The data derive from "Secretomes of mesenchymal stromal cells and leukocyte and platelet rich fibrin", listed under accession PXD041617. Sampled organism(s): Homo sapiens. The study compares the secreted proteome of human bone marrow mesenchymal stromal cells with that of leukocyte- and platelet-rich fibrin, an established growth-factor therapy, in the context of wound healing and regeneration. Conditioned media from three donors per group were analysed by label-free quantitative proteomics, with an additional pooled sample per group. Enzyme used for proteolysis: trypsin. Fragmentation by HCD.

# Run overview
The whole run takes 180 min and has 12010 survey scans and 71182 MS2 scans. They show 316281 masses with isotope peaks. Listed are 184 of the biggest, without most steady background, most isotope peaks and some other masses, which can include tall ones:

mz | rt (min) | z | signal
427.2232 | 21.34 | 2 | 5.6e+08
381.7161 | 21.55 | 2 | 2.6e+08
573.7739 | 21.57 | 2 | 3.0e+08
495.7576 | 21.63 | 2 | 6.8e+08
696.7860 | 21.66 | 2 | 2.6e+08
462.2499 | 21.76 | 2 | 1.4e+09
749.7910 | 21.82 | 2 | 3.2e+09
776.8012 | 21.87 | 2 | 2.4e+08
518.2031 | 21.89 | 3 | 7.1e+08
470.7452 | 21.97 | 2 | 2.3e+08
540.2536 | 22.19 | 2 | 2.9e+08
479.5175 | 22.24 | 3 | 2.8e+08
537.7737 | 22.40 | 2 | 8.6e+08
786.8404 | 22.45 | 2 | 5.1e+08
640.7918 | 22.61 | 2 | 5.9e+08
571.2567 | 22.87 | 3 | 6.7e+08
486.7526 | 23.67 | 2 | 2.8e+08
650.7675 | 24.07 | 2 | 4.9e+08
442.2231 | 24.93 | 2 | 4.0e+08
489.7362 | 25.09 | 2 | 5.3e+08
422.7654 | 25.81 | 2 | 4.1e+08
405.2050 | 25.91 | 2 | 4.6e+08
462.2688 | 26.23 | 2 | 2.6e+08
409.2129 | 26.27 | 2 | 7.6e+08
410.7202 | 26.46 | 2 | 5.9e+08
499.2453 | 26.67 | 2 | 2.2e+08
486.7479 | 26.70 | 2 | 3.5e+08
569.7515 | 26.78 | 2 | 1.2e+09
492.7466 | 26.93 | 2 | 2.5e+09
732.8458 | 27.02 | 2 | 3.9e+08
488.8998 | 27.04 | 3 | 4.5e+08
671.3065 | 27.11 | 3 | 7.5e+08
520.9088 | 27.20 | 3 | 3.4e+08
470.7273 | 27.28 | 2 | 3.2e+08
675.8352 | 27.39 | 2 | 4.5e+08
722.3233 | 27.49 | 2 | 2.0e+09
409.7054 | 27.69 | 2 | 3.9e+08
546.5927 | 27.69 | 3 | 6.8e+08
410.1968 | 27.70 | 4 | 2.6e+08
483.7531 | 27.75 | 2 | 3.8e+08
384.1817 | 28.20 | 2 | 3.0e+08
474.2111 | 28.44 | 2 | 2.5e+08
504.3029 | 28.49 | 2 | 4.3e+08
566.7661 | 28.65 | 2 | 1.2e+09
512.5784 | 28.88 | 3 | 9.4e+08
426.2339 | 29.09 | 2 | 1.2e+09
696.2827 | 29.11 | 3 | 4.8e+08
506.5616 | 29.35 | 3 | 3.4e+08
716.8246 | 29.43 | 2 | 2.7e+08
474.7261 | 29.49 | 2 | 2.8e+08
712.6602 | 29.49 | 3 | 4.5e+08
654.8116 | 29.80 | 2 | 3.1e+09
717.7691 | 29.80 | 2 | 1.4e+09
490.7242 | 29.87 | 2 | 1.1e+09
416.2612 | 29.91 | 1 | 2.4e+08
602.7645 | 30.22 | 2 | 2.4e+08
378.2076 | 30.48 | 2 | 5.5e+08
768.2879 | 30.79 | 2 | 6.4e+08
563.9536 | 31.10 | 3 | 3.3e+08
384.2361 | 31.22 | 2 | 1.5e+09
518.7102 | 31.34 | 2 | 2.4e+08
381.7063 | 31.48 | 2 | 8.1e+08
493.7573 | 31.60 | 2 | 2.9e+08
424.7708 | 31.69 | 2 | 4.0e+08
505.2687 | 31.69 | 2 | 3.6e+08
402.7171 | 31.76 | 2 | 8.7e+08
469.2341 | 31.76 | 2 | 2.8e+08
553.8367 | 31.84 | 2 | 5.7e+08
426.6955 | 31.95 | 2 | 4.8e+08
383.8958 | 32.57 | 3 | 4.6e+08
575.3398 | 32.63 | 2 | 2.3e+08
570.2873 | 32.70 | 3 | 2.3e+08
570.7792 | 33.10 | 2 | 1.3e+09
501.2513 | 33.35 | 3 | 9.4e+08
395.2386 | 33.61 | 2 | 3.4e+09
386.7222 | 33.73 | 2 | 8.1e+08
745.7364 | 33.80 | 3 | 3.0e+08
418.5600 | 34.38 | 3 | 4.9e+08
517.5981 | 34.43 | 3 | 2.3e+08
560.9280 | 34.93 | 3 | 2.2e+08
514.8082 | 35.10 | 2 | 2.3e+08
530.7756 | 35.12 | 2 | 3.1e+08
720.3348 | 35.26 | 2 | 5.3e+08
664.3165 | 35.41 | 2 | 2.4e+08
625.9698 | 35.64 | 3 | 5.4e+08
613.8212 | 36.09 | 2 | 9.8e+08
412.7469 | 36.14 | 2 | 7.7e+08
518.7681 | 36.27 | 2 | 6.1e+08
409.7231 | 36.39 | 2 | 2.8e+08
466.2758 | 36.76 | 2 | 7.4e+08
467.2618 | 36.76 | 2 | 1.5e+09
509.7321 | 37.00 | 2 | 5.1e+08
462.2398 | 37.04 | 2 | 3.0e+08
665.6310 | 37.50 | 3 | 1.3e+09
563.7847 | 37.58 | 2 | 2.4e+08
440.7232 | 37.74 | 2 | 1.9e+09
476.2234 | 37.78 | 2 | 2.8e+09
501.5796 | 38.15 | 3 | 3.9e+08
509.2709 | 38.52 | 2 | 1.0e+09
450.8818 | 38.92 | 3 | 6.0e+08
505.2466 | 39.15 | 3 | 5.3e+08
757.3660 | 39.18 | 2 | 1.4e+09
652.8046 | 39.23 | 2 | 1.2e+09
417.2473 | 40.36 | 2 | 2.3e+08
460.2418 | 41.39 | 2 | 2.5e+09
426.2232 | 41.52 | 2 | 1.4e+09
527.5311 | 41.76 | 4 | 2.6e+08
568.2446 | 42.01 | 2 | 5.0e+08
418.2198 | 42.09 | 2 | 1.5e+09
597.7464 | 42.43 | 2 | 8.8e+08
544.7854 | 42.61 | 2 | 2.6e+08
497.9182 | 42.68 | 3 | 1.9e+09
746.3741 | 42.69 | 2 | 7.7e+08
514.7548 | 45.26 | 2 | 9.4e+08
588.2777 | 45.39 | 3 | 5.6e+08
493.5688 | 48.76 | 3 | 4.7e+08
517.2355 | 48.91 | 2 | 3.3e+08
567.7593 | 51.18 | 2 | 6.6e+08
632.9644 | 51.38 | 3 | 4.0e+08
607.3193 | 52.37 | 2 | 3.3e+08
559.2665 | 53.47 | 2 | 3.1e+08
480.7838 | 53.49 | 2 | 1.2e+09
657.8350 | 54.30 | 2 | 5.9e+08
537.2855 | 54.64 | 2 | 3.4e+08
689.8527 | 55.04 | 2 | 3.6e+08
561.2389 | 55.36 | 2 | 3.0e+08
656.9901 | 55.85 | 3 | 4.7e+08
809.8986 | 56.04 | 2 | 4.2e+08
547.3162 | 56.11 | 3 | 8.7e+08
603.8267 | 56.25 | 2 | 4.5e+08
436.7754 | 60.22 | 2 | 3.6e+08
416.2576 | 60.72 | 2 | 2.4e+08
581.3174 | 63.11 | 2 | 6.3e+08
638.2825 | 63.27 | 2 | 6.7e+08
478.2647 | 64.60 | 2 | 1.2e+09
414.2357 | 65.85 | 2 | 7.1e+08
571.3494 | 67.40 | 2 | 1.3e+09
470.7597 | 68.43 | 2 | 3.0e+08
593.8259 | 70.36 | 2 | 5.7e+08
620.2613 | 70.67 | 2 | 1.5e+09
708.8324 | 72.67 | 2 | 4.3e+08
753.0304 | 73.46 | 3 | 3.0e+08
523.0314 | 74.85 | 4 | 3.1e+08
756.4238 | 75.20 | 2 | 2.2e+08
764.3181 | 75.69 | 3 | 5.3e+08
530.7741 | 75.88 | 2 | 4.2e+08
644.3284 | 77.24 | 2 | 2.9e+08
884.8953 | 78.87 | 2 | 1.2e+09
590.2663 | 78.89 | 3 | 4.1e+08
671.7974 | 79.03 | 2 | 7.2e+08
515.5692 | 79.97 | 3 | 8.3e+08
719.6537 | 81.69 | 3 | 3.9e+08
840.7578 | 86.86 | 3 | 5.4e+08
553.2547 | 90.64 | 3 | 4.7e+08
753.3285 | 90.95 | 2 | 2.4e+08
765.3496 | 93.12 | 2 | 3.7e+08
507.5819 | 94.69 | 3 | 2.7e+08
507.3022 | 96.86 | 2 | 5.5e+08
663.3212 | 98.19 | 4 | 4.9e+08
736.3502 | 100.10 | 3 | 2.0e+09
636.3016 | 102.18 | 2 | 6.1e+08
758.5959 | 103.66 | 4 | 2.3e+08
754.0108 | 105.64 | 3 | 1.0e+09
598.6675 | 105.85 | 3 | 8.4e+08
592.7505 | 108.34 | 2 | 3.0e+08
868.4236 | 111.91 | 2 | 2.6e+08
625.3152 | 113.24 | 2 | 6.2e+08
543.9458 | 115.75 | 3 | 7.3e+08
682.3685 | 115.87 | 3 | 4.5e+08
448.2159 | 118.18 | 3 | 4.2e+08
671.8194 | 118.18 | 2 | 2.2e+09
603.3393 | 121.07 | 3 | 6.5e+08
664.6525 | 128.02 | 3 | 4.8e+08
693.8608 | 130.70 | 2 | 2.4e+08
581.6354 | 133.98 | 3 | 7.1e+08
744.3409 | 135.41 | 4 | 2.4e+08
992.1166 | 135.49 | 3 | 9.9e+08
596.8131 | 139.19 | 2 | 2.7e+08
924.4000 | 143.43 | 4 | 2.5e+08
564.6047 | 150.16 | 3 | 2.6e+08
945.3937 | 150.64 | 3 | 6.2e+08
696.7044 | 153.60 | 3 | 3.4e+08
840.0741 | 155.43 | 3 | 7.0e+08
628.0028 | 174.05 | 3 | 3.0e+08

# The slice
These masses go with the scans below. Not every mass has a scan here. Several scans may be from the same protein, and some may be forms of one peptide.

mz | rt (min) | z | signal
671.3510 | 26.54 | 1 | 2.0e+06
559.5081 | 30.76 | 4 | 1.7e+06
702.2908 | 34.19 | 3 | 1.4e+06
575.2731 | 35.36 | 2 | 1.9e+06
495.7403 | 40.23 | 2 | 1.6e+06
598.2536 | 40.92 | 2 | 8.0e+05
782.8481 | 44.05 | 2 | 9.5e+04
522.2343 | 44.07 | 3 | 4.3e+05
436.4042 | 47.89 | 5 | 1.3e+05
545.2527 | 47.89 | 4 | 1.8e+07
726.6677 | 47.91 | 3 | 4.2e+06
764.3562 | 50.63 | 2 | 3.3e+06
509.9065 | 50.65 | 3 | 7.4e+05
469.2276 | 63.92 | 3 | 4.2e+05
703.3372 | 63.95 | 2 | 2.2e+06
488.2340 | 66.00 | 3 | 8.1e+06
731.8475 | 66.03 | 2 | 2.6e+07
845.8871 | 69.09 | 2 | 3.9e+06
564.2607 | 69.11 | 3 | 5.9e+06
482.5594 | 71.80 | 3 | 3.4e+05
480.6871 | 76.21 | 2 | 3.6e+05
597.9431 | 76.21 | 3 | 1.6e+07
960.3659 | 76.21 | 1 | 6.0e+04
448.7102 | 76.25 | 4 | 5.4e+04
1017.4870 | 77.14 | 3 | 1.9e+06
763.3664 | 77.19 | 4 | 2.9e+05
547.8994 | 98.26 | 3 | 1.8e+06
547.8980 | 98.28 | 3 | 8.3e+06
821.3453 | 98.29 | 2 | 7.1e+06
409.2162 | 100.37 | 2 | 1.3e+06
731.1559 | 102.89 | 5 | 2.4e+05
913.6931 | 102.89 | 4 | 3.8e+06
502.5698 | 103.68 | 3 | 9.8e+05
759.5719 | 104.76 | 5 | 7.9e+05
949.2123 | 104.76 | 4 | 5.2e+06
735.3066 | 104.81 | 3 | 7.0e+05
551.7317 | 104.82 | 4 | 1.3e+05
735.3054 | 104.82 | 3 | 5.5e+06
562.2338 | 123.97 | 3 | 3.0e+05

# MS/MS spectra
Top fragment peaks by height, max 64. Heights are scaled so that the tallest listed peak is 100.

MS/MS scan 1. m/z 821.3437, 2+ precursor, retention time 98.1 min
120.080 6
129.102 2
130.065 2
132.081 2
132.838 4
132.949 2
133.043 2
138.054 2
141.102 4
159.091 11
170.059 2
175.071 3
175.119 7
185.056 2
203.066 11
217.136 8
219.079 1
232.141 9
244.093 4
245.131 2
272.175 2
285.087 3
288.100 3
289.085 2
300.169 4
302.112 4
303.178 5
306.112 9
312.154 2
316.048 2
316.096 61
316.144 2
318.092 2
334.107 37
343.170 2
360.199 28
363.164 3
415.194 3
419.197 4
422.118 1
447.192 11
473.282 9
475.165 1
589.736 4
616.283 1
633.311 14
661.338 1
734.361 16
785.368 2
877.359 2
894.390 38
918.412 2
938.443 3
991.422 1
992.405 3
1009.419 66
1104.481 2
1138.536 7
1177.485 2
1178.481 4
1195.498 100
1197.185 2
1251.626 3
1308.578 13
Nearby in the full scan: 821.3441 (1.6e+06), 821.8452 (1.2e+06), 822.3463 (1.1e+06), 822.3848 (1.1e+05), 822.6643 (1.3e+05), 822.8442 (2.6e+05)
Explained peaks:
175.119,y1 +R
232.141,y2 +G
303.178,y3 +A
360.199,y4 +G
473.282,y5 +I
633.311,y6 +C(cam)
734.361,y7 +T
894.390,y8 +C(cam)
1009.419,y9 +D
1195.498,y10 +W
1308.578,y11 +I
203.066,b2 +DS
334.107,b3 +M
447.192,b4 +I
343.170,y4-NH3
616.283,y6-NH3
877.359,y8-NH3
1177.485,y10-H2O
1178.481,y10-NH3
589.736,y10-NH3^2
185.056,b2-H2O
316.096,b3-H2O
175.071,a2
306.112,a3
419.197,a4
217.136,MI-CO internal
219.079,SM internal
245.131,MI internal
272.175,IW-CO internal
300.169,IW internal
302.112,WD internal
415.194,IWD internal
422.118,C(cam)TC(cam) internal
133.043,immonium C(cam)
159.091,immonium W
Best hit: DSMIWDC(cam)TC(cam)IGAGR
Conf.: 0.99

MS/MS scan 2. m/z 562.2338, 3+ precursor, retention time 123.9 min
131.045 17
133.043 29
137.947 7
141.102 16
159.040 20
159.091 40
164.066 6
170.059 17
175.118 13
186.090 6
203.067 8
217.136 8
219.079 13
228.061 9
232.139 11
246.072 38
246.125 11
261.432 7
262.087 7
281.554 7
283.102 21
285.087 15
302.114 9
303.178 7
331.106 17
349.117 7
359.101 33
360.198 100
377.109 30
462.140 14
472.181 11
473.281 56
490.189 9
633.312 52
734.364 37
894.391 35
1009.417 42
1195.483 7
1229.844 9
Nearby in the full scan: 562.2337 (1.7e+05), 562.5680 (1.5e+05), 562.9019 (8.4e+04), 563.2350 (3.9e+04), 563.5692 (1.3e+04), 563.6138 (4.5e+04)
Against scan 1, the neutral mass is about 43.01 Da heavier. The peaks in common include that scan's y3, y4, y5, y6, y7, y8, y9 and y10. Shifted by that mass: that scan's b2 to 246.072, b3 to 377.109, b4 to 490.189.
Explained peaks:
175.118,y1 +R
232.139,y2 +G
303.178,y3 +A
360.198,y4 +G
473.281,y5 +I
633.312,y6 +C(cam)
734.364,y7 +T
894.391,y8 +C(cam)
1009.417,y9 +D
1195.483,y10 +W
159.040,b1 +(carb)-D
246.072,b2 +S
377.109,b3 +M
490.189,b4 +I
228.061,b2-H2O
359.101,b3-H2O
472.181,b4-H2O
131.045,a1
349.117,a3
219.079,SM internal
262.087,C(cam)T internal
302.114,WD internal
462.140,WDC(cam) internal
133.043,immonium C(cam)
159.091,immonium W
Best hit: (carb)-DSMIWDC(cam)TC(cam)IGAGR
Conf.: 0.90

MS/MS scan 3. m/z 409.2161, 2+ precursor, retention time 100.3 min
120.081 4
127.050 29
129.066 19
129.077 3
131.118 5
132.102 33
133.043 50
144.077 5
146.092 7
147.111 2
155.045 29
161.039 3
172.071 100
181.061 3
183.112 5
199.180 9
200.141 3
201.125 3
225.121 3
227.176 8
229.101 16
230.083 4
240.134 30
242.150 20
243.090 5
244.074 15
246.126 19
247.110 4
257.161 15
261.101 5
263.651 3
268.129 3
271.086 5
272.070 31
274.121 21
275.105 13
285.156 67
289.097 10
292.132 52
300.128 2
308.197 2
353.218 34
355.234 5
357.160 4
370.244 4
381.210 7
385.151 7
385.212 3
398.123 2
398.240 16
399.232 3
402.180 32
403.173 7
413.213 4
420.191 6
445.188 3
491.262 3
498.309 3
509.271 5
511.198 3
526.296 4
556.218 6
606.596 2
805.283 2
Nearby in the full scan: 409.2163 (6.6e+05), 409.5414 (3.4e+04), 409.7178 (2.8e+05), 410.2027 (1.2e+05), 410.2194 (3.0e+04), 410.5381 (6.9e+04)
Explained peaks:
132.102,y1 +I
292.132,y2 +C(cam)
420.191,y3 +Q
172.071,b2 +GN
285.156,b3 +L
398.240,b4 +L
526.296,b5 +Q
274.121,y2-H2O
402.180,y3-H2O
155.045,b2-NH3
268.129,b3-NH3
381.210,b4-NH3
509.271,b5-NH3
144.077,a2
257.161,a3
370.244,a4
199.180,LL-CO internal
227.176,LL internal
242.150,LQ internal
261.101,QC(cam)-CO internal
289.097,QC(cam) internal
355.234,LLQ internal
133.043,immonium C(cam)
Best hit: GNLLQC(cam)I
Conf.: 0.98

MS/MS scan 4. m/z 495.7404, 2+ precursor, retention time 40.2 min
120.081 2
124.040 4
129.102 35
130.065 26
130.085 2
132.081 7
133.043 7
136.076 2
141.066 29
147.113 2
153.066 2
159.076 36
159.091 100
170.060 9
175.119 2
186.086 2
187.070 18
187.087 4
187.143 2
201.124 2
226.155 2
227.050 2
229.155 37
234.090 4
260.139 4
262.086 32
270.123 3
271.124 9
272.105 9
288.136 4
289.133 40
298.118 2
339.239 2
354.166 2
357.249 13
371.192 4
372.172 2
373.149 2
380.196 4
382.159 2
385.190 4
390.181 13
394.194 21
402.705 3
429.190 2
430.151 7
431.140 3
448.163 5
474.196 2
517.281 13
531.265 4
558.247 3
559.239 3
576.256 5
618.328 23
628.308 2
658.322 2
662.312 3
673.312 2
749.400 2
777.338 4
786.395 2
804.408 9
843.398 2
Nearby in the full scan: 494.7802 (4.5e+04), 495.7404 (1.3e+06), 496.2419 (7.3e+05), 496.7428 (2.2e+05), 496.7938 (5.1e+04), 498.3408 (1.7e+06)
Explained peaks:
229.155,y2 +PI
357.249,y3 +K
517.281,y4 +C(cam)
618.328,y5 +T
804.408,y6 +W
402.705,y6^2
187.070,b2 +GE
373.149,b3 +W
474.196,b4 +T
339.239,y3-H2O
786.395,y6-H2O
394.194,y6-NH3^2
159.076,a2
226.155,KP internal
234.090,TC(cam)-CO internal
260.139,WT-CO internal
262.086,TC(cam) internal
270.123,WT-H2O internal
288.136,WT internal
289.133,C(cam)K internal
372.172,TC(cam)K-H2O internal
390.181,TC(cam)K internal
430.151,WTC(cam)-H2O internal
448.163,WTC(cam) internal
576.256,WTC(cam)K internal
133.043,immonium C(cam)
159.091,immonium W
Best hit: GEWTC(cam)KPI
Conf.: 0.98

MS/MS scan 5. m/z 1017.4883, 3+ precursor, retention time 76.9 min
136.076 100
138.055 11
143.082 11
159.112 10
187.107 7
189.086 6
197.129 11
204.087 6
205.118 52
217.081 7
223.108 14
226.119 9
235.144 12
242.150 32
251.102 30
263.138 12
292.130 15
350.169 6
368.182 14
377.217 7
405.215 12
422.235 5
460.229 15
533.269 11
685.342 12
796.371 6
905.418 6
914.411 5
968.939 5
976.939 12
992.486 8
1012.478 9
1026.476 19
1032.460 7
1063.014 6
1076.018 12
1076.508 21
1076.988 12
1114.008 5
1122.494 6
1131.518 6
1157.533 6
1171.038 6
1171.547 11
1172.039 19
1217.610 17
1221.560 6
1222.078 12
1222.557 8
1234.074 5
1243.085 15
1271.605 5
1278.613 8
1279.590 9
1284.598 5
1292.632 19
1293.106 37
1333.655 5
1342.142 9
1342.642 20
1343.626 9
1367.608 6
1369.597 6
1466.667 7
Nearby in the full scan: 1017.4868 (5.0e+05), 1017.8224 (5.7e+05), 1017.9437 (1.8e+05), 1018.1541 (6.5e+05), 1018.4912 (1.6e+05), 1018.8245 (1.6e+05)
Explained peaks:
205.118,y2 +SV
368.182,y3 +Y
143.082,b2 +AA
242.150,b3 +V
405.215,b4 +Y
533.269,b5 +Q
992.486,b9
1217.610,b11 +PQ
1063.014,b19^2
1171.038,b21^2 +TD
1243.085,b23^2 +SG
1342.142,b25^2 +VV
187.107,y2-H2O
350.169,y3-H2O
1234.074,b23-H2O^2
377.217,a4
460.229,PQPH internal
685.342,PQPHPQ internal
136.076,immonium Y
1171.547,b21^2 iso1
1172.039,b21^2 iso2
1342.642,b25^2 iso1
Best hit: AAVYQPQPHPQPPPYGHC(cam)VTDSGVVYSV
Conf.: 0.90

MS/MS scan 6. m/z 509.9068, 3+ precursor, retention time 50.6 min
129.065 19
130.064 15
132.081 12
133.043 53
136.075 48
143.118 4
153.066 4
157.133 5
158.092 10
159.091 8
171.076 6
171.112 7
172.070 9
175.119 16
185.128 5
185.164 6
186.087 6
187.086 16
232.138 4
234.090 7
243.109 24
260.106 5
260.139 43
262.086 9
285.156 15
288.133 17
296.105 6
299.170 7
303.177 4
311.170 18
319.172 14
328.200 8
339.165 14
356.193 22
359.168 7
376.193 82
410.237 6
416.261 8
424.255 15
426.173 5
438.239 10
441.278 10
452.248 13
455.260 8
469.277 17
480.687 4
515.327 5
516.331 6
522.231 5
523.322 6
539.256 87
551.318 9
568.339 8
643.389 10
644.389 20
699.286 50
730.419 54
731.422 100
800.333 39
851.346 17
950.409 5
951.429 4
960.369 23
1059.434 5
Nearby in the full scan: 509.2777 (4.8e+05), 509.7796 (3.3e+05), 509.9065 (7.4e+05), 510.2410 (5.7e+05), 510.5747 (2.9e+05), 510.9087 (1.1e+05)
Explained peaks:
175.119,y1 +R
319.172,y3 +GS
376.193,y4 +G
539.256,y5 +Y
699.286,y6 +C(cam)
800.333,y7 +T
960.369,y8 +C(cam)
480.687,y8^2
1059.434,y9 +V
171.112,b2 +LG
285.156,b3 +N
356.193,b4 +A
469.277,b5 +L
158.092,y1-NH3
359.168,y4-NH3
522.231,y5-NH3
339.165,b4-NH3
452.248,b5-NH3
551.318,b6-NH3
143.118,a2
328.200,a4
441.278,a5
157.133,AL-CO internal
172.070,GN internal
185.128,AL internal
186.087,NA internal
234.090,C(cam)T-CO internal
243.109,GNA internal
260.106,VC(cam) internal
262.086,C(cam)T internal
299.170,NAL internal
133.043,immonium C(cam)
136.075,immonium Y
Best hit: LGNALVC(cam)TC(cam)YGGSR
Conf.: 0.99

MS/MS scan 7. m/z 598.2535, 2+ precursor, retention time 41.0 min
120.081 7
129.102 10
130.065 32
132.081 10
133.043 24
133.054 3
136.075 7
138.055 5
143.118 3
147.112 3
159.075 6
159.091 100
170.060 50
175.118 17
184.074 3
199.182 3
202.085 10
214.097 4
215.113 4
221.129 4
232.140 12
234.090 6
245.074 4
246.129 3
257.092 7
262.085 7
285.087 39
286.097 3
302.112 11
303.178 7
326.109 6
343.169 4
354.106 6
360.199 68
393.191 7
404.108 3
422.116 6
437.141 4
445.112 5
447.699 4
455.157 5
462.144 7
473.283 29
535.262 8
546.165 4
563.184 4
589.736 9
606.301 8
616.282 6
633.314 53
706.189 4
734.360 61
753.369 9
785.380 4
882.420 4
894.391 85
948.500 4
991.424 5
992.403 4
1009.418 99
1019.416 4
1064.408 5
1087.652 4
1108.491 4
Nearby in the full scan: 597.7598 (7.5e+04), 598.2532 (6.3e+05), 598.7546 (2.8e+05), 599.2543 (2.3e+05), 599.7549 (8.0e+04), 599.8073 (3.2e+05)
Against scan 1, the neutral mass is about 446.18 Da lighter. Shared peaks include scan 1's y2, y3, y4, y5, y6, y7, y8 and y9.
Explained peaks:
175.118,y1 +R
232.140,y2 +G
303.178,y3 +A
360.199,y4 +G
473.283,y5 +I
633.314,y6 +C(cam)
734.360,y7 +T
894.391,y8 +C(cam)
447.699,y8^2
1009.418,y9 +D
302.112,b2 +WD
462.144,b3 +C(cam)
215.113,y2-NH3
343.169,y4-NH3
616.282,y6-NH3
589.736,precursor-NH3^2
234.090,C(cam)T-CO internal
262.085,C(cam)T internal
404.108,C(cam)TC(cam)-H2O internal
422.116,C(cam)TC(cam) internal
133.043,immonium C(cam)
159.091,immonium W
Best hit: WDC(cam)TC(cam)IGAGR
Conf.: 0.99

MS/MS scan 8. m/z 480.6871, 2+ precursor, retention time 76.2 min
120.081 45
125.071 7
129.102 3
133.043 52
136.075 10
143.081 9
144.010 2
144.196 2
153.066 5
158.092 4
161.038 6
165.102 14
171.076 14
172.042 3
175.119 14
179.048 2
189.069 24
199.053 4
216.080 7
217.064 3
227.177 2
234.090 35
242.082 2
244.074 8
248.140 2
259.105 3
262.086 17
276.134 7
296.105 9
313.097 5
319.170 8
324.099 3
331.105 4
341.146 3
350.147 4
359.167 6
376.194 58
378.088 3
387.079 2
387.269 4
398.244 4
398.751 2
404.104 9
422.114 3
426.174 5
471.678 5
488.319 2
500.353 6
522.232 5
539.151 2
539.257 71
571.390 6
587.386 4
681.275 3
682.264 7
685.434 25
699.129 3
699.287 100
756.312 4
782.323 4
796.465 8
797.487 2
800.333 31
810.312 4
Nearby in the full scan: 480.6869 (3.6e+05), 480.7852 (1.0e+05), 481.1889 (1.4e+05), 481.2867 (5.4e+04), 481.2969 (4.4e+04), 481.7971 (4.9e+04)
Compared with scan 6, this peptide measures about 567.34 Da lighter. Recurring here: that scan's y1, y3, y4, y5, y6 and y7.
Explained peaks:
175.119,y1 +R
319.170,y3 +GS
376.194,y4 +G
539.257,y5 +Y
699.287,y6 +C(cam)
350.147,y6^2
800.333,y7 +T
262.086,b2 +C(cam)T
422.114,b3 +C(cam)
158.092,y1-NH3
359.167,y4-NH3
522.232,y5-NH3
681.275,y6-H2O
682.264,y6-NH3
782.323,y7-H2O
244.074,b2-H2O
404.104,b3-H2O
133.043,a1
234.090,a2
471.678,precursor-H2O^2
296.105,C(cam)Y-CO internal
324.099,C(cam)Y internal
136.075,immonium Y
Best hit: C(cam)TC(cam)YGGSR
Conf.: 0.99

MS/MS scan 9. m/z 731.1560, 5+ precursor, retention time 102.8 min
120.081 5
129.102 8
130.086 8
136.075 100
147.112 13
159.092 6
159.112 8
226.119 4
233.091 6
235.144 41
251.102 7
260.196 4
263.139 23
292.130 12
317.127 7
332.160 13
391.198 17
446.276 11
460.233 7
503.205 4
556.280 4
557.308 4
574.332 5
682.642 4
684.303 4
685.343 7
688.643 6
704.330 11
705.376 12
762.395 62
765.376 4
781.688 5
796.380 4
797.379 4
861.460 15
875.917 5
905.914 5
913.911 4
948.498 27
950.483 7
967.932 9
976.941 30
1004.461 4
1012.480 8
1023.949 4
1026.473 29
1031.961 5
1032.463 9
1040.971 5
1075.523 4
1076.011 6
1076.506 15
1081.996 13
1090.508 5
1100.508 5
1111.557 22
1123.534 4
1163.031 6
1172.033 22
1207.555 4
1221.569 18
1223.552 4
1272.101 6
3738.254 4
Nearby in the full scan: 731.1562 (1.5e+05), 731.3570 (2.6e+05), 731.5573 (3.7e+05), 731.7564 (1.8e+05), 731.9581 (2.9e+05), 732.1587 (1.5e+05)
Explained peaks:
147.112,y1 +K
260.196,y2 +L
446.276,y3 +W
574.332,y4 +Q
705.376,y5 +M
762.395,y6 +G
861.460,y7 +V
948.498,y8 +S
1111.557,y9 +Y
556.280,y9^2
263.139,b2 +VY
391.198,b3 +Q
1075.523,b9
765.376,b13^2
1172.033,b21^2
781.688,b21^3
1221.569,b22^2 +V
129.102,y1-H2O
130.086,y1-NH3
557.308,y4-NH3
1163.031,b21-H2O^2
235.144,a2
226.119,QP internal
233.091,YS-H2O internal
251.102,YS internal
292.130,YQ internal
317.127,GMQ internal
460.233,PQPH internal
503.205,GMQW internal
685.343,PQPHPQ internal
136.075,immonium Y
159.092,immonium W
Best hit: VYQPQPHPQPPPYGHC(cam)VTDSGVVYSVGMQWLK
Conf.: 0.90

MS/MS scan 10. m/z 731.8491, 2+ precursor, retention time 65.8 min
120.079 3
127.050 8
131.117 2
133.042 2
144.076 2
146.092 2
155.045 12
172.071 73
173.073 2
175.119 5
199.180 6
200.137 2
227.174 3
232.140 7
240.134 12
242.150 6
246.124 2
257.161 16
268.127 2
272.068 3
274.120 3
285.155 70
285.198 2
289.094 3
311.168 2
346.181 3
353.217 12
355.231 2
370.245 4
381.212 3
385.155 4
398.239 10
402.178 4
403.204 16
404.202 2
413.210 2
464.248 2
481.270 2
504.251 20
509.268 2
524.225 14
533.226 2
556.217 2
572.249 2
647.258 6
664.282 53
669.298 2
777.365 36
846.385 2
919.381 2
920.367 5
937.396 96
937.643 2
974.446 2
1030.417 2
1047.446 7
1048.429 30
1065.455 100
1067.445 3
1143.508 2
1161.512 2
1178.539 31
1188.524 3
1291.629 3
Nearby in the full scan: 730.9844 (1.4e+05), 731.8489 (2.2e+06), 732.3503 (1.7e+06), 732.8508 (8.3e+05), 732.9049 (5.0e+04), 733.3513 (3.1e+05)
Compared with scan 3, this peptide measures about 645.27 Da heavier. Shared peaks include scan 3's b2, b3 and b4. Shifted by that mass: that scan's y1 to 777.365 (y7 here), y2 to 937.396 (y8 here), y3 to 1065.455 (y9 here).
Explained peaks:
175.119,y1 +R
232.140,y2 +G
346.181,y3 +N
403.204,y4 +G
504.251,y5 +T
664.282,y6 +C(cam)
777.365,y7 +I
937.396,y8 +C(cam)
1065.455,y9 +Q
533.226,y9^2
1178.539,y10 +L
1291.629,y11 +L
172.071,b2 +GN
285.155,b3 +L
398.239,b4 +L
647.258,y6-NH3
919.381,y8-H2O
920.367,y8-NH3
1047.446,y9-H2O
1048.429,y9-NH3
524.225,y9-H2O^2
1161.512,y10-NH3
155.045,b2-NH3
268.127,b3-NH3
381.212,b4-NH3
509.268,b5-NH3
669.298,b6-NH3
144.076,a2
257.161,a3
370.245,a4
199.180,LL-CO internal
227.174,LL internal
242.150,LQ internal
246.124,C(cam)I-CO internal
274.120,C(cam)I internal
289.094,QC(cam) internal
355.231,LLQ internal
402.178,LQC(cam) internal
133.042,immonium C(cam)
173.073,b2 iso1
Best hit: GNLLQC(cam)IC(cam)TGNGR
Conf.: 0.99

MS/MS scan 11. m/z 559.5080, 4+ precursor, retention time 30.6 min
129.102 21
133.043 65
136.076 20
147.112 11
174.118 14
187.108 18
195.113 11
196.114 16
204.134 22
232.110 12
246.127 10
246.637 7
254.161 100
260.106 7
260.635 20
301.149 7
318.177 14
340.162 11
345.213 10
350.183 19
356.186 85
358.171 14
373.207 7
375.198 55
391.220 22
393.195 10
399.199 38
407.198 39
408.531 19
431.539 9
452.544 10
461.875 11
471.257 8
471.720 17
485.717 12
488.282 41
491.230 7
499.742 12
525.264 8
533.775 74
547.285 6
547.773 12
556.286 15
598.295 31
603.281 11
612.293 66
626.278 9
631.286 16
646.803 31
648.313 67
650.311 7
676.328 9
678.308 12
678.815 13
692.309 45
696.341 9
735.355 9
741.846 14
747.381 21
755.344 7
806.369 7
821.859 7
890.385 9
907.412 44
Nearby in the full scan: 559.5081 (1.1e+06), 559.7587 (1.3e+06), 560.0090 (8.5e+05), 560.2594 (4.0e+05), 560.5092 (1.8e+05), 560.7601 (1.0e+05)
Explained peaks:
147.112,y1 +K
204.134,y2 +G
318.177,y3 +N
375.198,y4 +G
488.282,y5 +L
648.313,y6 +C(cam)
747.381,y7 +V
907.412,y8 +C(cam)
254.161,b2 +RP
391.220,b3 +H
196.114,b3^2
260.635,b4^2 +E
735.355,b7 +TGG
129.102,y1-H2O
187.108,y2-NH3
301.149,y3-NH3
358.171,y4-NH3
471.257,y5-NH3
631.286,y6-NH3
890.385,y8-NH3
373.207,b3-H2O
133.043,immonium C(cam)
136.076,immonium Y
Best hit: RPHETGGYM(cam)LEC(cam)VC(cam)LGNGK
Conf.: 0.35
Next best: RPHETGGYMLE(cam)C(cam)VC(cam)LGNGK (0.35)
The doubt is over which residue is modified.

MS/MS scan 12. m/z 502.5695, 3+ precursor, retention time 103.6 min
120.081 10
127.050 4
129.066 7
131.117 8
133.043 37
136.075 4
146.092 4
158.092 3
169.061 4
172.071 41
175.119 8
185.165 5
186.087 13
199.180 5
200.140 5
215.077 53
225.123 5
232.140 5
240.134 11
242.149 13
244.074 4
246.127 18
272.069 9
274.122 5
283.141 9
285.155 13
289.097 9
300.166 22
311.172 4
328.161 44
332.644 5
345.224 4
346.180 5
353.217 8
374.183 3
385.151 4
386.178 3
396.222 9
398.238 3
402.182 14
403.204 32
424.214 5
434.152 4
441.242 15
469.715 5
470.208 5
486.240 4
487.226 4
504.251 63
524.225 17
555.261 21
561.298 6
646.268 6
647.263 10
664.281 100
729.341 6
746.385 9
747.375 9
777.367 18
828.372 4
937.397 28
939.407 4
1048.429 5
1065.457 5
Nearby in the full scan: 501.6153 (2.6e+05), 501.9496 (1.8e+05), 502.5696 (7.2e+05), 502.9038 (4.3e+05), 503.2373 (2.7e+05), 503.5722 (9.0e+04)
Relative to scan 10, this peptide measures about 43.00 Da heavier. The peaks in common include scan 10's y2, y3, y4, y5, y6, y7, y8 and y9. Shifted by that mass: scan 10's b2 to 215.077, b3 to 328.161, b4 to 441.242.
Explained peaks:
175.119,y1 +R
232.140,y2 +G
346.180,y3 +N
403.204,y4 +G
504.251,y5 +T
664.281,y6 +C(cam)
332.644,y6^2
777.367,y7 +I
937.397,y8 +C(cam)
1065.457,y9 +Q
215.077,b2 +(carb)-GN
328.161,b3 +L
441.242,b4 +L
158.092,y1-NH3
386.178,y4-NH3
486.240,y5-H2O
487.226,y5-NH3
646.268,y6-H2O
1048.429,y9-NH3
524.225,y9-H2O^2
424.214,b4-NH3
300.166,a3
172.071,GN internal
242.149,LQ internal
246.127,C(cam)I-CO internal
274.122,C(cam)I internal
289.097,QC(cam) internal
402.182,LQC(cam) internal
434.152,C(cam)IC(cam) internal
133.043,immonium C(cam)
Best hit: (carb)-GNLLQC(cam)IC(cam)TGNGR
Conf.: 0.85

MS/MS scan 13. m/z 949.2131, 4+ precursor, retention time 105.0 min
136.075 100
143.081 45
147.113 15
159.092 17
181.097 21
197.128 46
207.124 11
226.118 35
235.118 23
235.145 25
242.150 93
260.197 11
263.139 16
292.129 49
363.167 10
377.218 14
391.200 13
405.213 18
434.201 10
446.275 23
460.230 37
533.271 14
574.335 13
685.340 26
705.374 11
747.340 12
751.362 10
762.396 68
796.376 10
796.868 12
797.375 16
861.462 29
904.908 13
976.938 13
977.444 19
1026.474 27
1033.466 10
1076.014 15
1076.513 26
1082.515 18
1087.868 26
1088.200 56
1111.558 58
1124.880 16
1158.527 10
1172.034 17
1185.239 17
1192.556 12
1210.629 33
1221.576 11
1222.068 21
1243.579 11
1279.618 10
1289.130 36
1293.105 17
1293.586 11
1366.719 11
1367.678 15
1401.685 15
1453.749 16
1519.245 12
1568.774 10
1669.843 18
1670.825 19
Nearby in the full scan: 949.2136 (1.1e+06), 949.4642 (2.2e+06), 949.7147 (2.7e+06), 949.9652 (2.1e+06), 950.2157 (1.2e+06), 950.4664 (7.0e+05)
Compared with scan 9, the neutral mass is about 142.08 Da heavier. Recurring here: that scan's y1, y2, y3, y4, y5, y6, y7 and y9. Shifted by that mass: that scan's b2 to 405.213 (b4 here), b3 to 533.271 (b5 here).
Explained peaks:
147.113,y1 +K
260.197,y2 +L
446.275,y3 +W
574.335,y4 +Q
705.374,y5 +M
762.396,y6 +G
861.462,y7 +V
1111.558,y9 +YS
1210.629,y10 +V
1366.719,y12 +GV
1453.749,y13 +S
1568.774,y14 +D
143.081,b2 +AA
242.150,b3 +V
405.213,b4 +Y
533.271,b5 +Q
377.218,a4
207.124,PH-CO internal
226.118,QP internal
235.118,PH internal
235.145,VY-CO internal
263.139,VY internal
292.129,YQ internal
391.200,VYQ internal
460.230,PQPH internal
685.340,PQPHPQ internal
136.075,immonium Y
159.092,immonium W
Best hit: AAVYQPQPHPQPPPYGHC(cam)VTDSGVVYSVGMQWLK
Conf.: 0.99

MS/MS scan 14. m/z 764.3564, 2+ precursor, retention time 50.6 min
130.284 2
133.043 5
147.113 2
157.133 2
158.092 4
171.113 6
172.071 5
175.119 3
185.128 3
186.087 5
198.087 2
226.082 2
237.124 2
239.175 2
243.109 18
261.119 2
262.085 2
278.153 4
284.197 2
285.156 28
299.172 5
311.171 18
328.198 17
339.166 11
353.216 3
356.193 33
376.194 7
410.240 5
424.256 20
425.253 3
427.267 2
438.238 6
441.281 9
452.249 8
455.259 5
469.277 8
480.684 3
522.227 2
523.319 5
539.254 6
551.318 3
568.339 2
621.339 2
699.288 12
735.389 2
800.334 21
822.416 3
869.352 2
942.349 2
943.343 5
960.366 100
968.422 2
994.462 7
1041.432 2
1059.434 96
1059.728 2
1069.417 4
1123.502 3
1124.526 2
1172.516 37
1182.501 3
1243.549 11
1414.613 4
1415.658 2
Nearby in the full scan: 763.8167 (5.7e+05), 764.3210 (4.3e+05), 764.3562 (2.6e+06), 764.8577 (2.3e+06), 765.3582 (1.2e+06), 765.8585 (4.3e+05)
Same neutral mass as scan 6, at another charge and at about the same time. Shared peaks include that scan's y1, y4, y5, y6, y7, y8, y8^2 and y9.
Explained peaks:
175.119,y1 +R
376.194,y4 +GGS
539.254,y5 +Y
699.288,y6 +C(cam)
800.334,y7 +T
960.366,y8 +C(cam)
480.684,y8^2
1059.434,y9 +V
1172.516,y10 +L
1243.549,y11 +A
1414.613,y13 +GN
171.113,b2 +LG
285.156,b3 +N
356.193,b4 +A
469.277,b5 +L
568.339,b6 +V
158.092,y1-NH3
522.227,y5-NH3
942.349,y8-H2O
943.343,y8-NH3
1041.432,y9-H2O
339.166,b4-NH3
452.249,b5-NH3
551.318,b6-NH3
328.198,a4
441.281,a5
157.133,AL-CO internal
172.071,GN internal
185.128,AL internal
186.087,NA internal
243.109,GNA internal
262.085,C(cam)T internal
284.197,ALV internal
299.172,NAL internal
133.043,immonium C(cam)
Best hit: LGNALVC(cam)TC(cam)YGGSR
Conf.: 0.99

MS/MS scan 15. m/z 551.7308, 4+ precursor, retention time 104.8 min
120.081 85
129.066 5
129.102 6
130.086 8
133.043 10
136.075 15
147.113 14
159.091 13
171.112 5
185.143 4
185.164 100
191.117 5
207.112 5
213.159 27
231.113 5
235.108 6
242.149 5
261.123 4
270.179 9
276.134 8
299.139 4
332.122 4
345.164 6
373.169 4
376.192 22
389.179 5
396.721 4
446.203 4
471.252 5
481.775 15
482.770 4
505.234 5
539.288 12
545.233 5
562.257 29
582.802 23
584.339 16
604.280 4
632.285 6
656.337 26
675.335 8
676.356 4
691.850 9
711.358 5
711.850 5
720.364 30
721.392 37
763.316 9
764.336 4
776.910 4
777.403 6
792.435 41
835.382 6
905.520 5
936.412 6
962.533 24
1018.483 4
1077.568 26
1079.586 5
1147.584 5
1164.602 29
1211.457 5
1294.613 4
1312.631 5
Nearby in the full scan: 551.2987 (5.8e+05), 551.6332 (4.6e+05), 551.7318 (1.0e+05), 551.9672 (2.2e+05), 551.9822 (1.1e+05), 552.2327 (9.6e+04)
Explained peaks:
376.192,y4
505.234,y5 +E
562.257,y6 +G
675.335,y7 +L
835.382,y8 +C(cam)
936.412,y9 +T
1211.457,y11 +DC(cam)
261.123,b2 +PY
389.179,b3 +Q
446.203,b4 +G
632.285,b5 +W
763.316,b6 +M
545.233,y6-NH3
604.280,a5
133.043,immonium C(cam)
136.075,immonium Y
159.091,immonium W
Best hit: PYQGWMMVDC(cam)TC(cam)LGEGSGR
Conf.: 0.99

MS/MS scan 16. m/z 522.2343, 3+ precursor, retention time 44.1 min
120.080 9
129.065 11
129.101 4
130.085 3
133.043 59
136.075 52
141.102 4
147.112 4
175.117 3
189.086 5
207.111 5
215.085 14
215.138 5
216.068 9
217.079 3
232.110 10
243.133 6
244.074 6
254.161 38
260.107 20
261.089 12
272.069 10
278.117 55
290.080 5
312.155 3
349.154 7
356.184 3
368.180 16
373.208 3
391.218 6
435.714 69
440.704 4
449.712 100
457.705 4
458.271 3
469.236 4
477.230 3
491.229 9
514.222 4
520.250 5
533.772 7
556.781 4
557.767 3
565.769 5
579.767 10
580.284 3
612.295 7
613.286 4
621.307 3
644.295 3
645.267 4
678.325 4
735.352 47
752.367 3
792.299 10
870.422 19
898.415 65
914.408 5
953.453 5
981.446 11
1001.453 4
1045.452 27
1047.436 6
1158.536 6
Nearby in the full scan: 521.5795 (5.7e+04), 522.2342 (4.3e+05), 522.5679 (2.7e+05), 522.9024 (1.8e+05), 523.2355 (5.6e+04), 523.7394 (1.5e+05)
Explained peaks:
278.117,y2 +C(cam)V
254.161,b2 +RP
391.218,b3 +H
621.307,b5 +ET
678.325,b6 +G
735.352,b7 +G
368.180,b7^2
898.415,b8 +Y
449.712,b8^2
1045.452,b9 +M(ox)
1158.536,b10 +L
579.767,b10^2
644.295,b11^2 +E
260.107,y2-H2O
373.208,b3-H2O
440.704,b8-H2O^2
981.446,b9-CH4SO
514.222,b9-H2O^2
870.422,a8
215.138,LE-CO internal
243.133,LE internal
272.069,EC(cam)-H2O internal
290.080,EC(cam) internal
133.043,immonium C(cam)
136.075,immonium Y
Best hit: RPHETGGYM(ox)LEC(cam)V
Conf.: 0.99

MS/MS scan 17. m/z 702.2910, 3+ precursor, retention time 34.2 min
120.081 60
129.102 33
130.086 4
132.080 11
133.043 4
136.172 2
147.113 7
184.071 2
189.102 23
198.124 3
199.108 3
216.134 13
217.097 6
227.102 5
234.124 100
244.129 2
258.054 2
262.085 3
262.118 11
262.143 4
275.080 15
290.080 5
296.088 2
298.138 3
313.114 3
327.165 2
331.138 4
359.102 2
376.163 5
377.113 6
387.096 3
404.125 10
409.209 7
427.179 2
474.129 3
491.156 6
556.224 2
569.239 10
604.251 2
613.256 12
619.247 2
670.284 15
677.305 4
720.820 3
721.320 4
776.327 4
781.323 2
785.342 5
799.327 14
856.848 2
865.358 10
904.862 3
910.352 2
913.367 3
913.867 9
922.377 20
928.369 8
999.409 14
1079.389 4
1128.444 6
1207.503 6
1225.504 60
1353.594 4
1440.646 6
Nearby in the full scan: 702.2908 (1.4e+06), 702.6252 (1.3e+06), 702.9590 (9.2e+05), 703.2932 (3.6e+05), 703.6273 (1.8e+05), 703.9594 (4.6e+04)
Explained peaks:
147.113,y1 +K
262.143,y2 +D
409.209,y3 +F
569.239,y4 +C(cam)
670.284,y5 +T
799.327,y6 +E
928.369,y7 +E
999.409,y8 +A
1128.444,y9 +E
1225.504,y10 +P
613.256,y10^2
1353.594,y11 +K
677.305,y11^2
1440.646,y12 +S
720.820,y12^2
785.342,y13^2 +E
865.358,y14^2 +C(cam)
262.118,b2 +(cam)-GF
376.163,b3 +N
922.377,b15^2
129.102,y1-H2O
130.086,y1-NH3
244.129,y2-H2O
781.323,y6-H2O
910.352,y7-H2O
556.224,y9-NH3^2
1207.503,y10-H2O
604.251,y10-H2O^2
776.327,y13-H2O^2
856.848,y14-NH3^2
913.367,b15-H2O^2
913.867,b15-NH3^2
234.124,a2
198.124,SK-H2O internal
199.108,PE-CO internal
216.134,SK internal
227.102,PE internal
262.085,TC(cam) internal
275.080,NC(cam) internal
290.080,C(cam)E internal
298.138,PEA internal
359.102,C(cam)ES-H2O internal
377.113,C(cam)ES internal
404.125,NC(cam)E internal
427.179,PEAE internal
491.156,NC(cam)ES internal
120.081,immonium F
133.043,immonium C(cam)
721.320,y12^2 iso1
Best hit: (cam)-GFNC(cam)ESKPEAEETC(cam)FDK
Conf.: 0.70

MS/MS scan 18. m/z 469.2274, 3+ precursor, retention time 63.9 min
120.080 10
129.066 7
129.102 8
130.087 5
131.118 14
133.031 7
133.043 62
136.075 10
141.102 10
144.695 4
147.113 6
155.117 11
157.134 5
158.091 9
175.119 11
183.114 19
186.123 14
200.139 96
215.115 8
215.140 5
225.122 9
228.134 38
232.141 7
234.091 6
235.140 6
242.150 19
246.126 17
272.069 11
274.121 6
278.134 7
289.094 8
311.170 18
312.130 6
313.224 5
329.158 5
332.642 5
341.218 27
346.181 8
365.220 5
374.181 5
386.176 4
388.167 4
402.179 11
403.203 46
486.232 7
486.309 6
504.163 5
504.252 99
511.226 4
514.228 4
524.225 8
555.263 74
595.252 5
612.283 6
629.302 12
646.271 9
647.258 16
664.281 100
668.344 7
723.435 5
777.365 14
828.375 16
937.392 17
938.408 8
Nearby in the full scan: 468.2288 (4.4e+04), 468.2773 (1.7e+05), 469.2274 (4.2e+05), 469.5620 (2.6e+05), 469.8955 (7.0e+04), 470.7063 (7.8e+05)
Compared with scan 10, this peptide measures about 57.02 Da lighter. The peaks in common include scan 10's y1, y2, y3, y4, y5, y6, y7 and y8. Moved by the same mass: scan 10's b3 to 228.134 (b2 here), b4 to 341.218 (b3 here).
Explained peaks:
175.119,y1 +R
232.141,y2 +G
346.181,y3 +N
403.203,y4 +G
504.252,y5 +T
664.281,y6 +C(cam)
332.642,y6^2
777.365,y7 +I
937.392,y8 +C(cam)
228.134,b2 +NL
341.218,b3 +L
629.302,b5 +QC(cam)
158.091,y1-NH3
215.115,y2-NH3
329.158,y3-NH3
386.176,y4-NH3
646.271,y6-H2O
647.258,y6-NH3
524.225,y9-H2O^2
612.283,b5-NH3
200.139,a2
313.224,a3
242.150,LQ internal
246.126,C(cam)I-CO internal
274.121,C(cam)I internal
289.094,QC(cam) internal
402.179,LQC(cam) internal
133.043,immonium C(cam)
Best hit: NLLQC(cam)IC(cam)TGNGR
Conf.: 0.99

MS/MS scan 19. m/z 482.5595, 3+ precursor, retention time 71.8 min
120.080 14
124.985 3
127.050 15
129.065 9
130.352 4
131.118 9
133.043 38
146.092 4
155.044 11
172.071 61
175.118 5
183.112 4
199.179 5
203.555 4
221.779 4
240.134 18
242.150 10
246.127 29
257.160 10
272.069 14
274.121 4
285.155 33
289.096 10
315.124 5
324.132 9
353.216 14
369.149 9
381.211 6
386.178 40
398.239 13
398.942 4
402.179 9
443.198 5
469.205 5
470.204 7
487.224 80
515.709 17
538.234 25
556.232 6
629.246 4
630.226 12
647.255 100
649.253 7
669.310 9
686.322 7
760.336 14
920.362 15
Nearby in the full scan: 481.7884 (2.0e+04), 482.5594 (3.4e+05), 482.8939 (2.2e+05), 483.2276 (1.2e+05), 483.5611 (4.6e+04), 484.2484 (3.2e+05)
Explained peaks: none made
Best hit: no peptide assigned

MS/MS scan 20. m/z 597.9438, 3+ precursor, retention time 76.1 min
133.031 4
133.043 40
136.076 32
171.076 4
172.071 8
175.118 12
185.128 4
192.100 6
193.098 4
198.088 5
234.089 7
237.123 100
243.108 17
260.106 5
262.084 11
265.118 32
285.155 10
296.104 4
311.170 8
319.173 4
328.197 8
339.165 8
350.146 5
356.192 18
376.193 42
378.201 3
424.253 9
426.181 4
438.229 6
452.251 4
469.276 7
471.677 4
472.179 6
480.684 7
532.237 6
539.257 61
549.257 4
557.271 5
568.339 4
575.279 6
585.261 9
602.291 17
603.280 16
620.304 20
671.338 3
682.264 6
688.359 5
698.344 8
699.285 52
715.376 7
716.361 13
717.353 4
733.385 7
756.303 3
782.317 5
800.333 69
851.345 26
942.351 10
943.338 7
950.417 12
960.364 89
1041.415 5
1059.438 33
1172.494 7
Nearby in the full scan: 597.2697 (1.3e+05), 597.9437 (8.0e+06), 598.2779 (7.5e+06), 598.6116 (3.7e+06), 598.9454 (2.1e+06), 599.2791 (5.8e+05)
Against scan 6, this peptide measures about 264.11 Da heavier. Recurring here: that scan's y3, y4, y5, y6, y7, y8, y8^2 and y9. Moved by the same mass: scan 6's b4 to 620.304 (b6 here), b5 to 733.385 (b7 here).
Explained peaks:
175.118,y1 +R
319.173,y3 +GS
376.193,y4 +G
539.257,y5 +Y
699.285,y6 +C(cam)
350.146,y6^2
800.333,y7 +T
960.364,y8 +C(cam)
480.684,y8^2
1059.438,y9 +V
265.118,b2 +TY
378.201,b3 +L
620.304,b6 +GNA
733.385,b7 +L
682.264,y6-NH3
782.317,y7-H2O
942.351,y8-H2O
943.338,y8-NH3
471.677,y8-H2O^2
1041.415,y9-H2O
532.237,b5-NH3
602.291,b6-H2O
603.280,b6-NH3
715.376,b7-H2O
716.361,b7-NH3
237.123,a2
172.071,GN internal
185.128,AL internal
234.089,C(cam)T-CO internal
243.108,GNA internal
260.106,VC(cam) internal
262.084,C(cam)T internal
285.155,LGN internal
356.192,LGNA internal
133.043,immonium C(cam)
136.076,immonium Y
Best hit: TYLGNALVC(cam)TC(cam)YGGSR
Conf.: 0.99

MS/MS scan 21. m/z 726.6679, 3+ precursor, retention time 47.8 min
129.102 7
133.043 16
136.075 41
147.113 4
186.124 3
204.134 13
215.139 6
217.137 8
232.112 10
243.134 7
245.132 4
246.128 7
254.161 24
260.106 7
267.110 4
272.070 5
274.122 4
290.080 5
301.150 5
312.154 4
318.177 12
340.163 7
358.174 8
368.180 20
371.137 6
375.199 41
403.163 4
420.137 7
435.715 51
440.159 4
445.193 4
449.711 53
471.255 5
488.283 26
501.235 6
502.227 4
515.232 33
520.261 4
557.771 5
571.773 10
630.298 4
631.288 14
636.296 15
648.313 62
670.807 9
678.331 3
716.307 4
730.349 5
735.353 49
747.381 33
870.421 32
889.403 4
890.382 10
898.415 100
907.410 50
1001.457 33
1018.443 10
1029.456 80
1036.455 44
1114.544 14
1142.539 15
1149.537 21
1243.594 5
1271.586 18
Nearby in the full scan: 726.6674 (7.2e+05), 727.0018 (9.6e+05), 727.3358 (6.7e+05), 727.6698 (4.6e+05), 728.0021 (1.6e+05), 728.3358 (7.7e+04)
Relative to scan 16, this peptide measures about 613.30 Da heavier. Shared peaks include that scan's b2, b6, b7, b7^2, b8 and b8^2.
Explained peaks:
147.113,y1 +K
204.134,y2 +G
318.177,y3 +N
375.199,y4 +G
488.283,y5 +L
648.313,y6 +C(cam)
747.381,y7 +V
907.410,y8 +C(cam)
1036.455,y9 +E
1149.537,y10 +L
254.161,b2 +RP
520.261,b4 +HE
678.331,b6 +TG
735.353,b7 +G
368.180,b7^2
898.415,b8 +Y
449.711,b8^2
1029.456,b9 +M
515.232,b9^2
1142.539,b10 +L
571.773,b10^2
1271.586,b11 +E
636.296,b11^2
716.307,b12^2 +C(cam)
129.102,y1-H2O
186.124,y2-H2O
301.150,y3-NH3
358.174,y4-NH3
471.255,y5-NH3
631.288,y6-NH3
730.349,y7-NH3
890.382,y8-NH3
1018.443,y9-H2O
870.421,a8
1001.457,a9
1114.544,a10
1243.594,a11
215.139,LE-CO internal
217.137,ML-CO internal
232.112,C(cam)V-CO internal
243.134,LE internal
245.132,ML internal
246.128,C(cam)L-CO internal
260.106,C(cam)V internal
267.110,HE internal
272.070,EC(cam)-H2O internal
274.122,C(cam)L internal
290.080,EC(cam) internal
403.163,LEC(cam) internal
420.137,C(cam)VC(cam) internal
133.043,immonium C(cam)
136.075,immonium Y
Best hit: RPHETGGYMLEC(cam)VC(cam)LGNGK
Conf.: 0.99

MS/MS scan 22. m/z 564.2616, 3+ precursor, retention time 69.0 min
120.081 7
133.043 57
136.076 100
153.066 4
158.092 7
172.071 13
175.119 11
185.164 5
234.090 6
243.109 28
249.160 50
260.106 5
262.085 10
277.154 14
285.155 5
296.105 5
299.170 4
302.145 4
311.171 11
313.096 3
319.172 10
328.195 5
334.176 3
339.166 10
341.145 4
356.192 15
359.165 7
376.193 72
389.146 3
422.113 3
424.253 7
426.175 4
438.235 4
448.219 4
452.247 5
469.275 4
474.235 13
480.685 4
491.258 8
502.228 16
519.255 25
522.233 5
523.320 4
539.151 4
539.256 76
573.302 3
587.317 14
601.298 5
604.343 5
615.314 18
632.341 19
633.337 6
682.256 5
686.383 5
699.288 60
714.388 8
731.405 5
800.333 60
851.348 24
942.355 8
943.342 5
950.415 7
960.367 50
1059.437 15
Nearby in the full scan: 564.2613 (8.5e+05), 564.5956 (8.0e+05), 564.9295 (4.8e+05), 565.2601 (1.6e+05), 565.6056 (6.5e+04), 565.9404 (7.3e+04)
Compared with scan 20, this peptide measures about 101.05 Da lighter. Shared peaks include that scan's y3, y4, y5, y6, y7, y8, y8^2 and y9. Shifted by that mass: that scan's b3 to 277.154 (b2 here), b6 to 519.255 (b5 here), b7 to 632.341 (b6 here).
Explained peaks:
175.119,y1 +R
319.172,y3 +GS
376.193,y4 +G
539.256,y5 +Y
699.288,y6 +C(cam)
800.333,y7 +T
960.367,y8 +C(cam)
480.685,y8^2
1059.437,y9 +V
277.154,b2 +YL
334.176,b3 +G
448.219,b4 +N
519.255,b5 +A
632.341,b6 +L
731.405,b7 +V
158.092,y1-NH3
302.145,y3-NH3
359.165,y4-NH3
522.233,y5-NH3
682.256,y6-NH3
341.145,y6-H2O^2
942.355,y8-H2O
943.342,y8-NH3
502.228,b5-NH3
615.314,b6-NH3
714.388,b7-NH3
249.160,a2
491.258,a5
604.343,a6
172.071,GN internal
234.090,C(cam)T-CO internal
243.109,GNA internal
260.106,VC(cam) internal
262.085,C(cam)T internal
285.155,LGN internal
299.170,NAL internal
356.192,LGNA internal
422.113,C(cam)TC(cam) internal
474.235,LVC(cam)T internal
133.043,immonium C(cam)
136.076,immonium Y
Best hit: YLGNALVC(cam)TC(cam)YGGSR
Conf.: 0.99

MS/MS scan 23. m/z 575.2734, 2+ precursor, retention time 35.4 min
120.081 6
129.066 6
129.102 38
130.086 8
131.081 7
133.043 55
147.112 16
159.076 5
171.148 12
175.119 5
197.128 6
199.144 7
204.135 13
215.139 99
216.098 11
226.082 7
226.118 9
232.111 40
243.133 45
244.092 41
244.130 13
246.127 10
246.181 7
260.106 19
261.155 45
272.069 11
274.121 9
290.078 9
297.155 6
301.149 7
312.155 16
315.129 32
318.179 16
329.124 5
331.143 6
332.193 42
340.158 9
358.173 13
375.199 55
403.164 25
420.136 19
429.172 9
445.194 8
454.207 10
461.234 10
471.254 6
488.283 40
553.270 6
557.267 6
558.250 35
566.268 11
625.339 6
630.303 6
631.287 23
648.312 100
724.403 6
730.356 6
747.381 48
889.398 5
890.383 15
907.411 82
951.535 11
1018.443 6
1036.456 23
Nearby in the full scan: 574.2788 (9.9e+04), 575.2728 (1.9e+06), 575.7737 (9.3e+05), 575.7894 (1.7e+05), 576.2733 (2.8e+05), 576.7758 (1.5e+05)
Against scan 21, the neutral mass is about 1028.45 Da lighter. Recurring here: that scan's y2, y3, y4, y5, y6, y7, y8 and y9. Shifted by that mass: that scan's b11 to 243.133 (b2 here).
Explained peaks:
147.112,y1 +K
204.135,y2 +G
318.179,y3 +N
375.199,y4 +G
488.283,y5 +L
648.312,y6 +C(cam)
747.381,y7 +V
907.411,y8 +C(cam)
454.207,y8^2
1036.456,y9 +E
243.133,b2 +LE
403.164,b3 +C(cam)
129.102,y1-H2O
130.086,y1-NH3
301.149,y3-NH3
358.173,y4-NH3
471.254,y5-NH3
631.287,y6-NH3
730.356,y7-NH3
890.383,y8-NH3
1018.443,y9-H2O
215.139,a2
566.268,precursor-H2O^2
232.111,C(cam)V-CO internal
246.127,C(cam)L-CO internal
260.106,C(cam)V internal
272.069,EC(cam)-H2O internal
274.121,C(cam)L internal
290.078,EC(cam) internal
331.143,C(cam)LG internal
420.136,C(cam)VC(cam) internal
133.043,immonium C(cam)
Best hit: LEC(cam)VC(cam)LGNGK
Conf.: 0.99

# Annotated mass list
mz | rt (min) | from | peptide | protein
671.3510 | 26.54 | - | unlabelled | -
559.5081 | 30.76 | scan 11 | RPHETGGYM(cam)LEC(cam)VC(cam)LGNGK (only a guess) | FN1, if the peptide is right
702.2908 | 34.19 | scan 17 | (cam)-GFNC(cam)ESKPEAEETC(cam)FDK (uncertain) | FN1, if the peptide is right
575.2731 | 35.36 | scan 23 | LEC(cam)VC(cam)LGNGK | FN1
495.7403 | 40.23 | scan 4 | GEWTC(cam)KPI | FN1
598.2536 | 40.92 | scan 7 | WDC(cam)TC(cam)IGAGR | FN1
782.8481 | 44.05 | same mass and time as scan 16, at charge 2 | RPHETGGYM(ox)LEC(cam)V | FN1
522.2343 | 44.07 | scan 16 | RPHETGGYM(ox)LEC(cam)V | FN1
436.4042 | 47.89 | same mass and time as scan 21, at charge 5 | RPHETGGYMLEC(cam)VC(cam)LGNGK | FN1
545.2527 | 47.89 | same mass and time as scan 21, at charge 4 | RPHETGGYMLEC(cam)VC(cam)LGNGK | FN1
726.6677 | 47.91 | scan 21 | RPHETGGYMLEC(cam)VC(cam)LGNGK | FN1
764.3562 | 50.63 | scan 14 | LGNALVC(cam)TC(cam)YGGSR | FN1
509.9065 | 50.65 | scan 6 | LGNALVC(cam)TC(cam)YGGSR | FN1
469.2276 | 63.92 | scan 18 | NLLQC(cam)IC(cam)TGNGR | FN1
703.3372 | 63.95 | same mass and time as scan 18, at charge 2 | NLLQC(cam)IC(cam)TGNGR | FN1
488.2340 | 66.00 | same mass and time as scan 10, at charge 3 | GNLLQC(cam)IC(cam)TGNGR | FN1
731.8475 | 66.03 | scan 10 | GNLLQC(cam)IC(cam)TGNGR | FN1
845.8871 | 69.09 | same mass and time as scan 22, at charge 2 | YLGNALVC(cam)TC(cam)YGGSR | FN1
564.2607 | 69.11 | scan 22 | YLGNALVC(cam)TC(cam)YGGSR | FN1
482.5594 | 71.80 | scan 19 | unlabelled | -
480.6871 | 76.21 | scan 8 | C(cam)TC(cam)YGGSR | FN1
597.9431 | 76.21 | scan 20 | TYLGNALVC(cam)TC(cam)YGGSR | FN1
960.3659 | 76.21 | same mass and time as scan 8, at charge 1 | C(cam)TC(cam)YGGSR | FN1
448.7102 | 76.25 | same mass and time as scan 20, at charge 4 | TYLGNALVC(cam)TC(cam)YGGSR | FN1
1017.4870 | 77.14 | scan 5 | AAVYQPQPHPQPPPYGHC(cam)VTDSGVVYSV | FN1
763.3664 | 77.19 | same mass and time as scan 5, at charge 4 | AAVYQPQPHPQPPPYGHC(cam)VTDSGVVYSV | FN1
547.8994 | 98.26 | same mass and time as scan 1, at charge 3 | DSMIWDC(cam)TC(cam)IGAGR | FN1
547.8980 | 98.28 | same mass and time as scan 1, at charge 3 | DSMIWDC(cam)TC(cam)IGAGR | FN1
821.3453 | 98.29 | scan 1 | DSMIWDC(cam)TC(cam)IGAGR | FN1
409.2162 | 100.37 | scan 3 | GNLLQC(cam)I | FN1
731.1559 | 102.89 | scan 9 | VYQPQPHPQPPPYGHC(cam)VTDSGVVYSVGMQWLK | FN1
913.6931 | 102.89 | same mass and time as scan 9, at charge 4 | VYQPQPHPQPPPYGHC(cam)VTDSGVVYSVGMQWLK | FN1
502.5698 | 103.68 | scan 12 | (carb)-GNLLQC(cam)IC(cam)TGNGR | FN1
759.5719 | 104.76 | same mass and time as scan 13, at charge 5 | AAVYQPQPHPQPPPYGHC(cam)VTDSGVVYSVGMQWLK | FN1
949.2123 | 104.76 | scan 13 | AAVYQPQPHPQPPPYGHC(cam)VTDSGVVYSVGMQWLK | FN1
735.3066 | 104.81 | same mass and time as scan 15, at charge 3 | PYQGWMMVDC(cam)TC(cam)LGEGSGR | FN1
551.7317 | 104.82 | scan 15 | PYQGWMMVDC(cam)TC(cam)LGEGSGR | FN1
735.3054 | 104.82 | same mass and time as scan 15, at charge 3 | PYQGWMMVDC(cam)TC(cam)LGEGSGR | FN1
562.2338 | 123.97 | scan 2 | (carb)-DSMIWDC(cam)TC(cam)IGAGR | FN1

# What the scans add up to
- Scans 1, 2, 3, 4, 5, 6, 7, 8, 9, 10, 12, 13, 14, 15, 16, 18, 20, 21, 22 and 23: 17 peptides of Fibronectin (FN1, P02751). These scans cover residues 68-83, 117-130, 156-182, 204-222, 253-265 and 291-324 of its 2477 residues. Scans 11 and 17 may belong here too.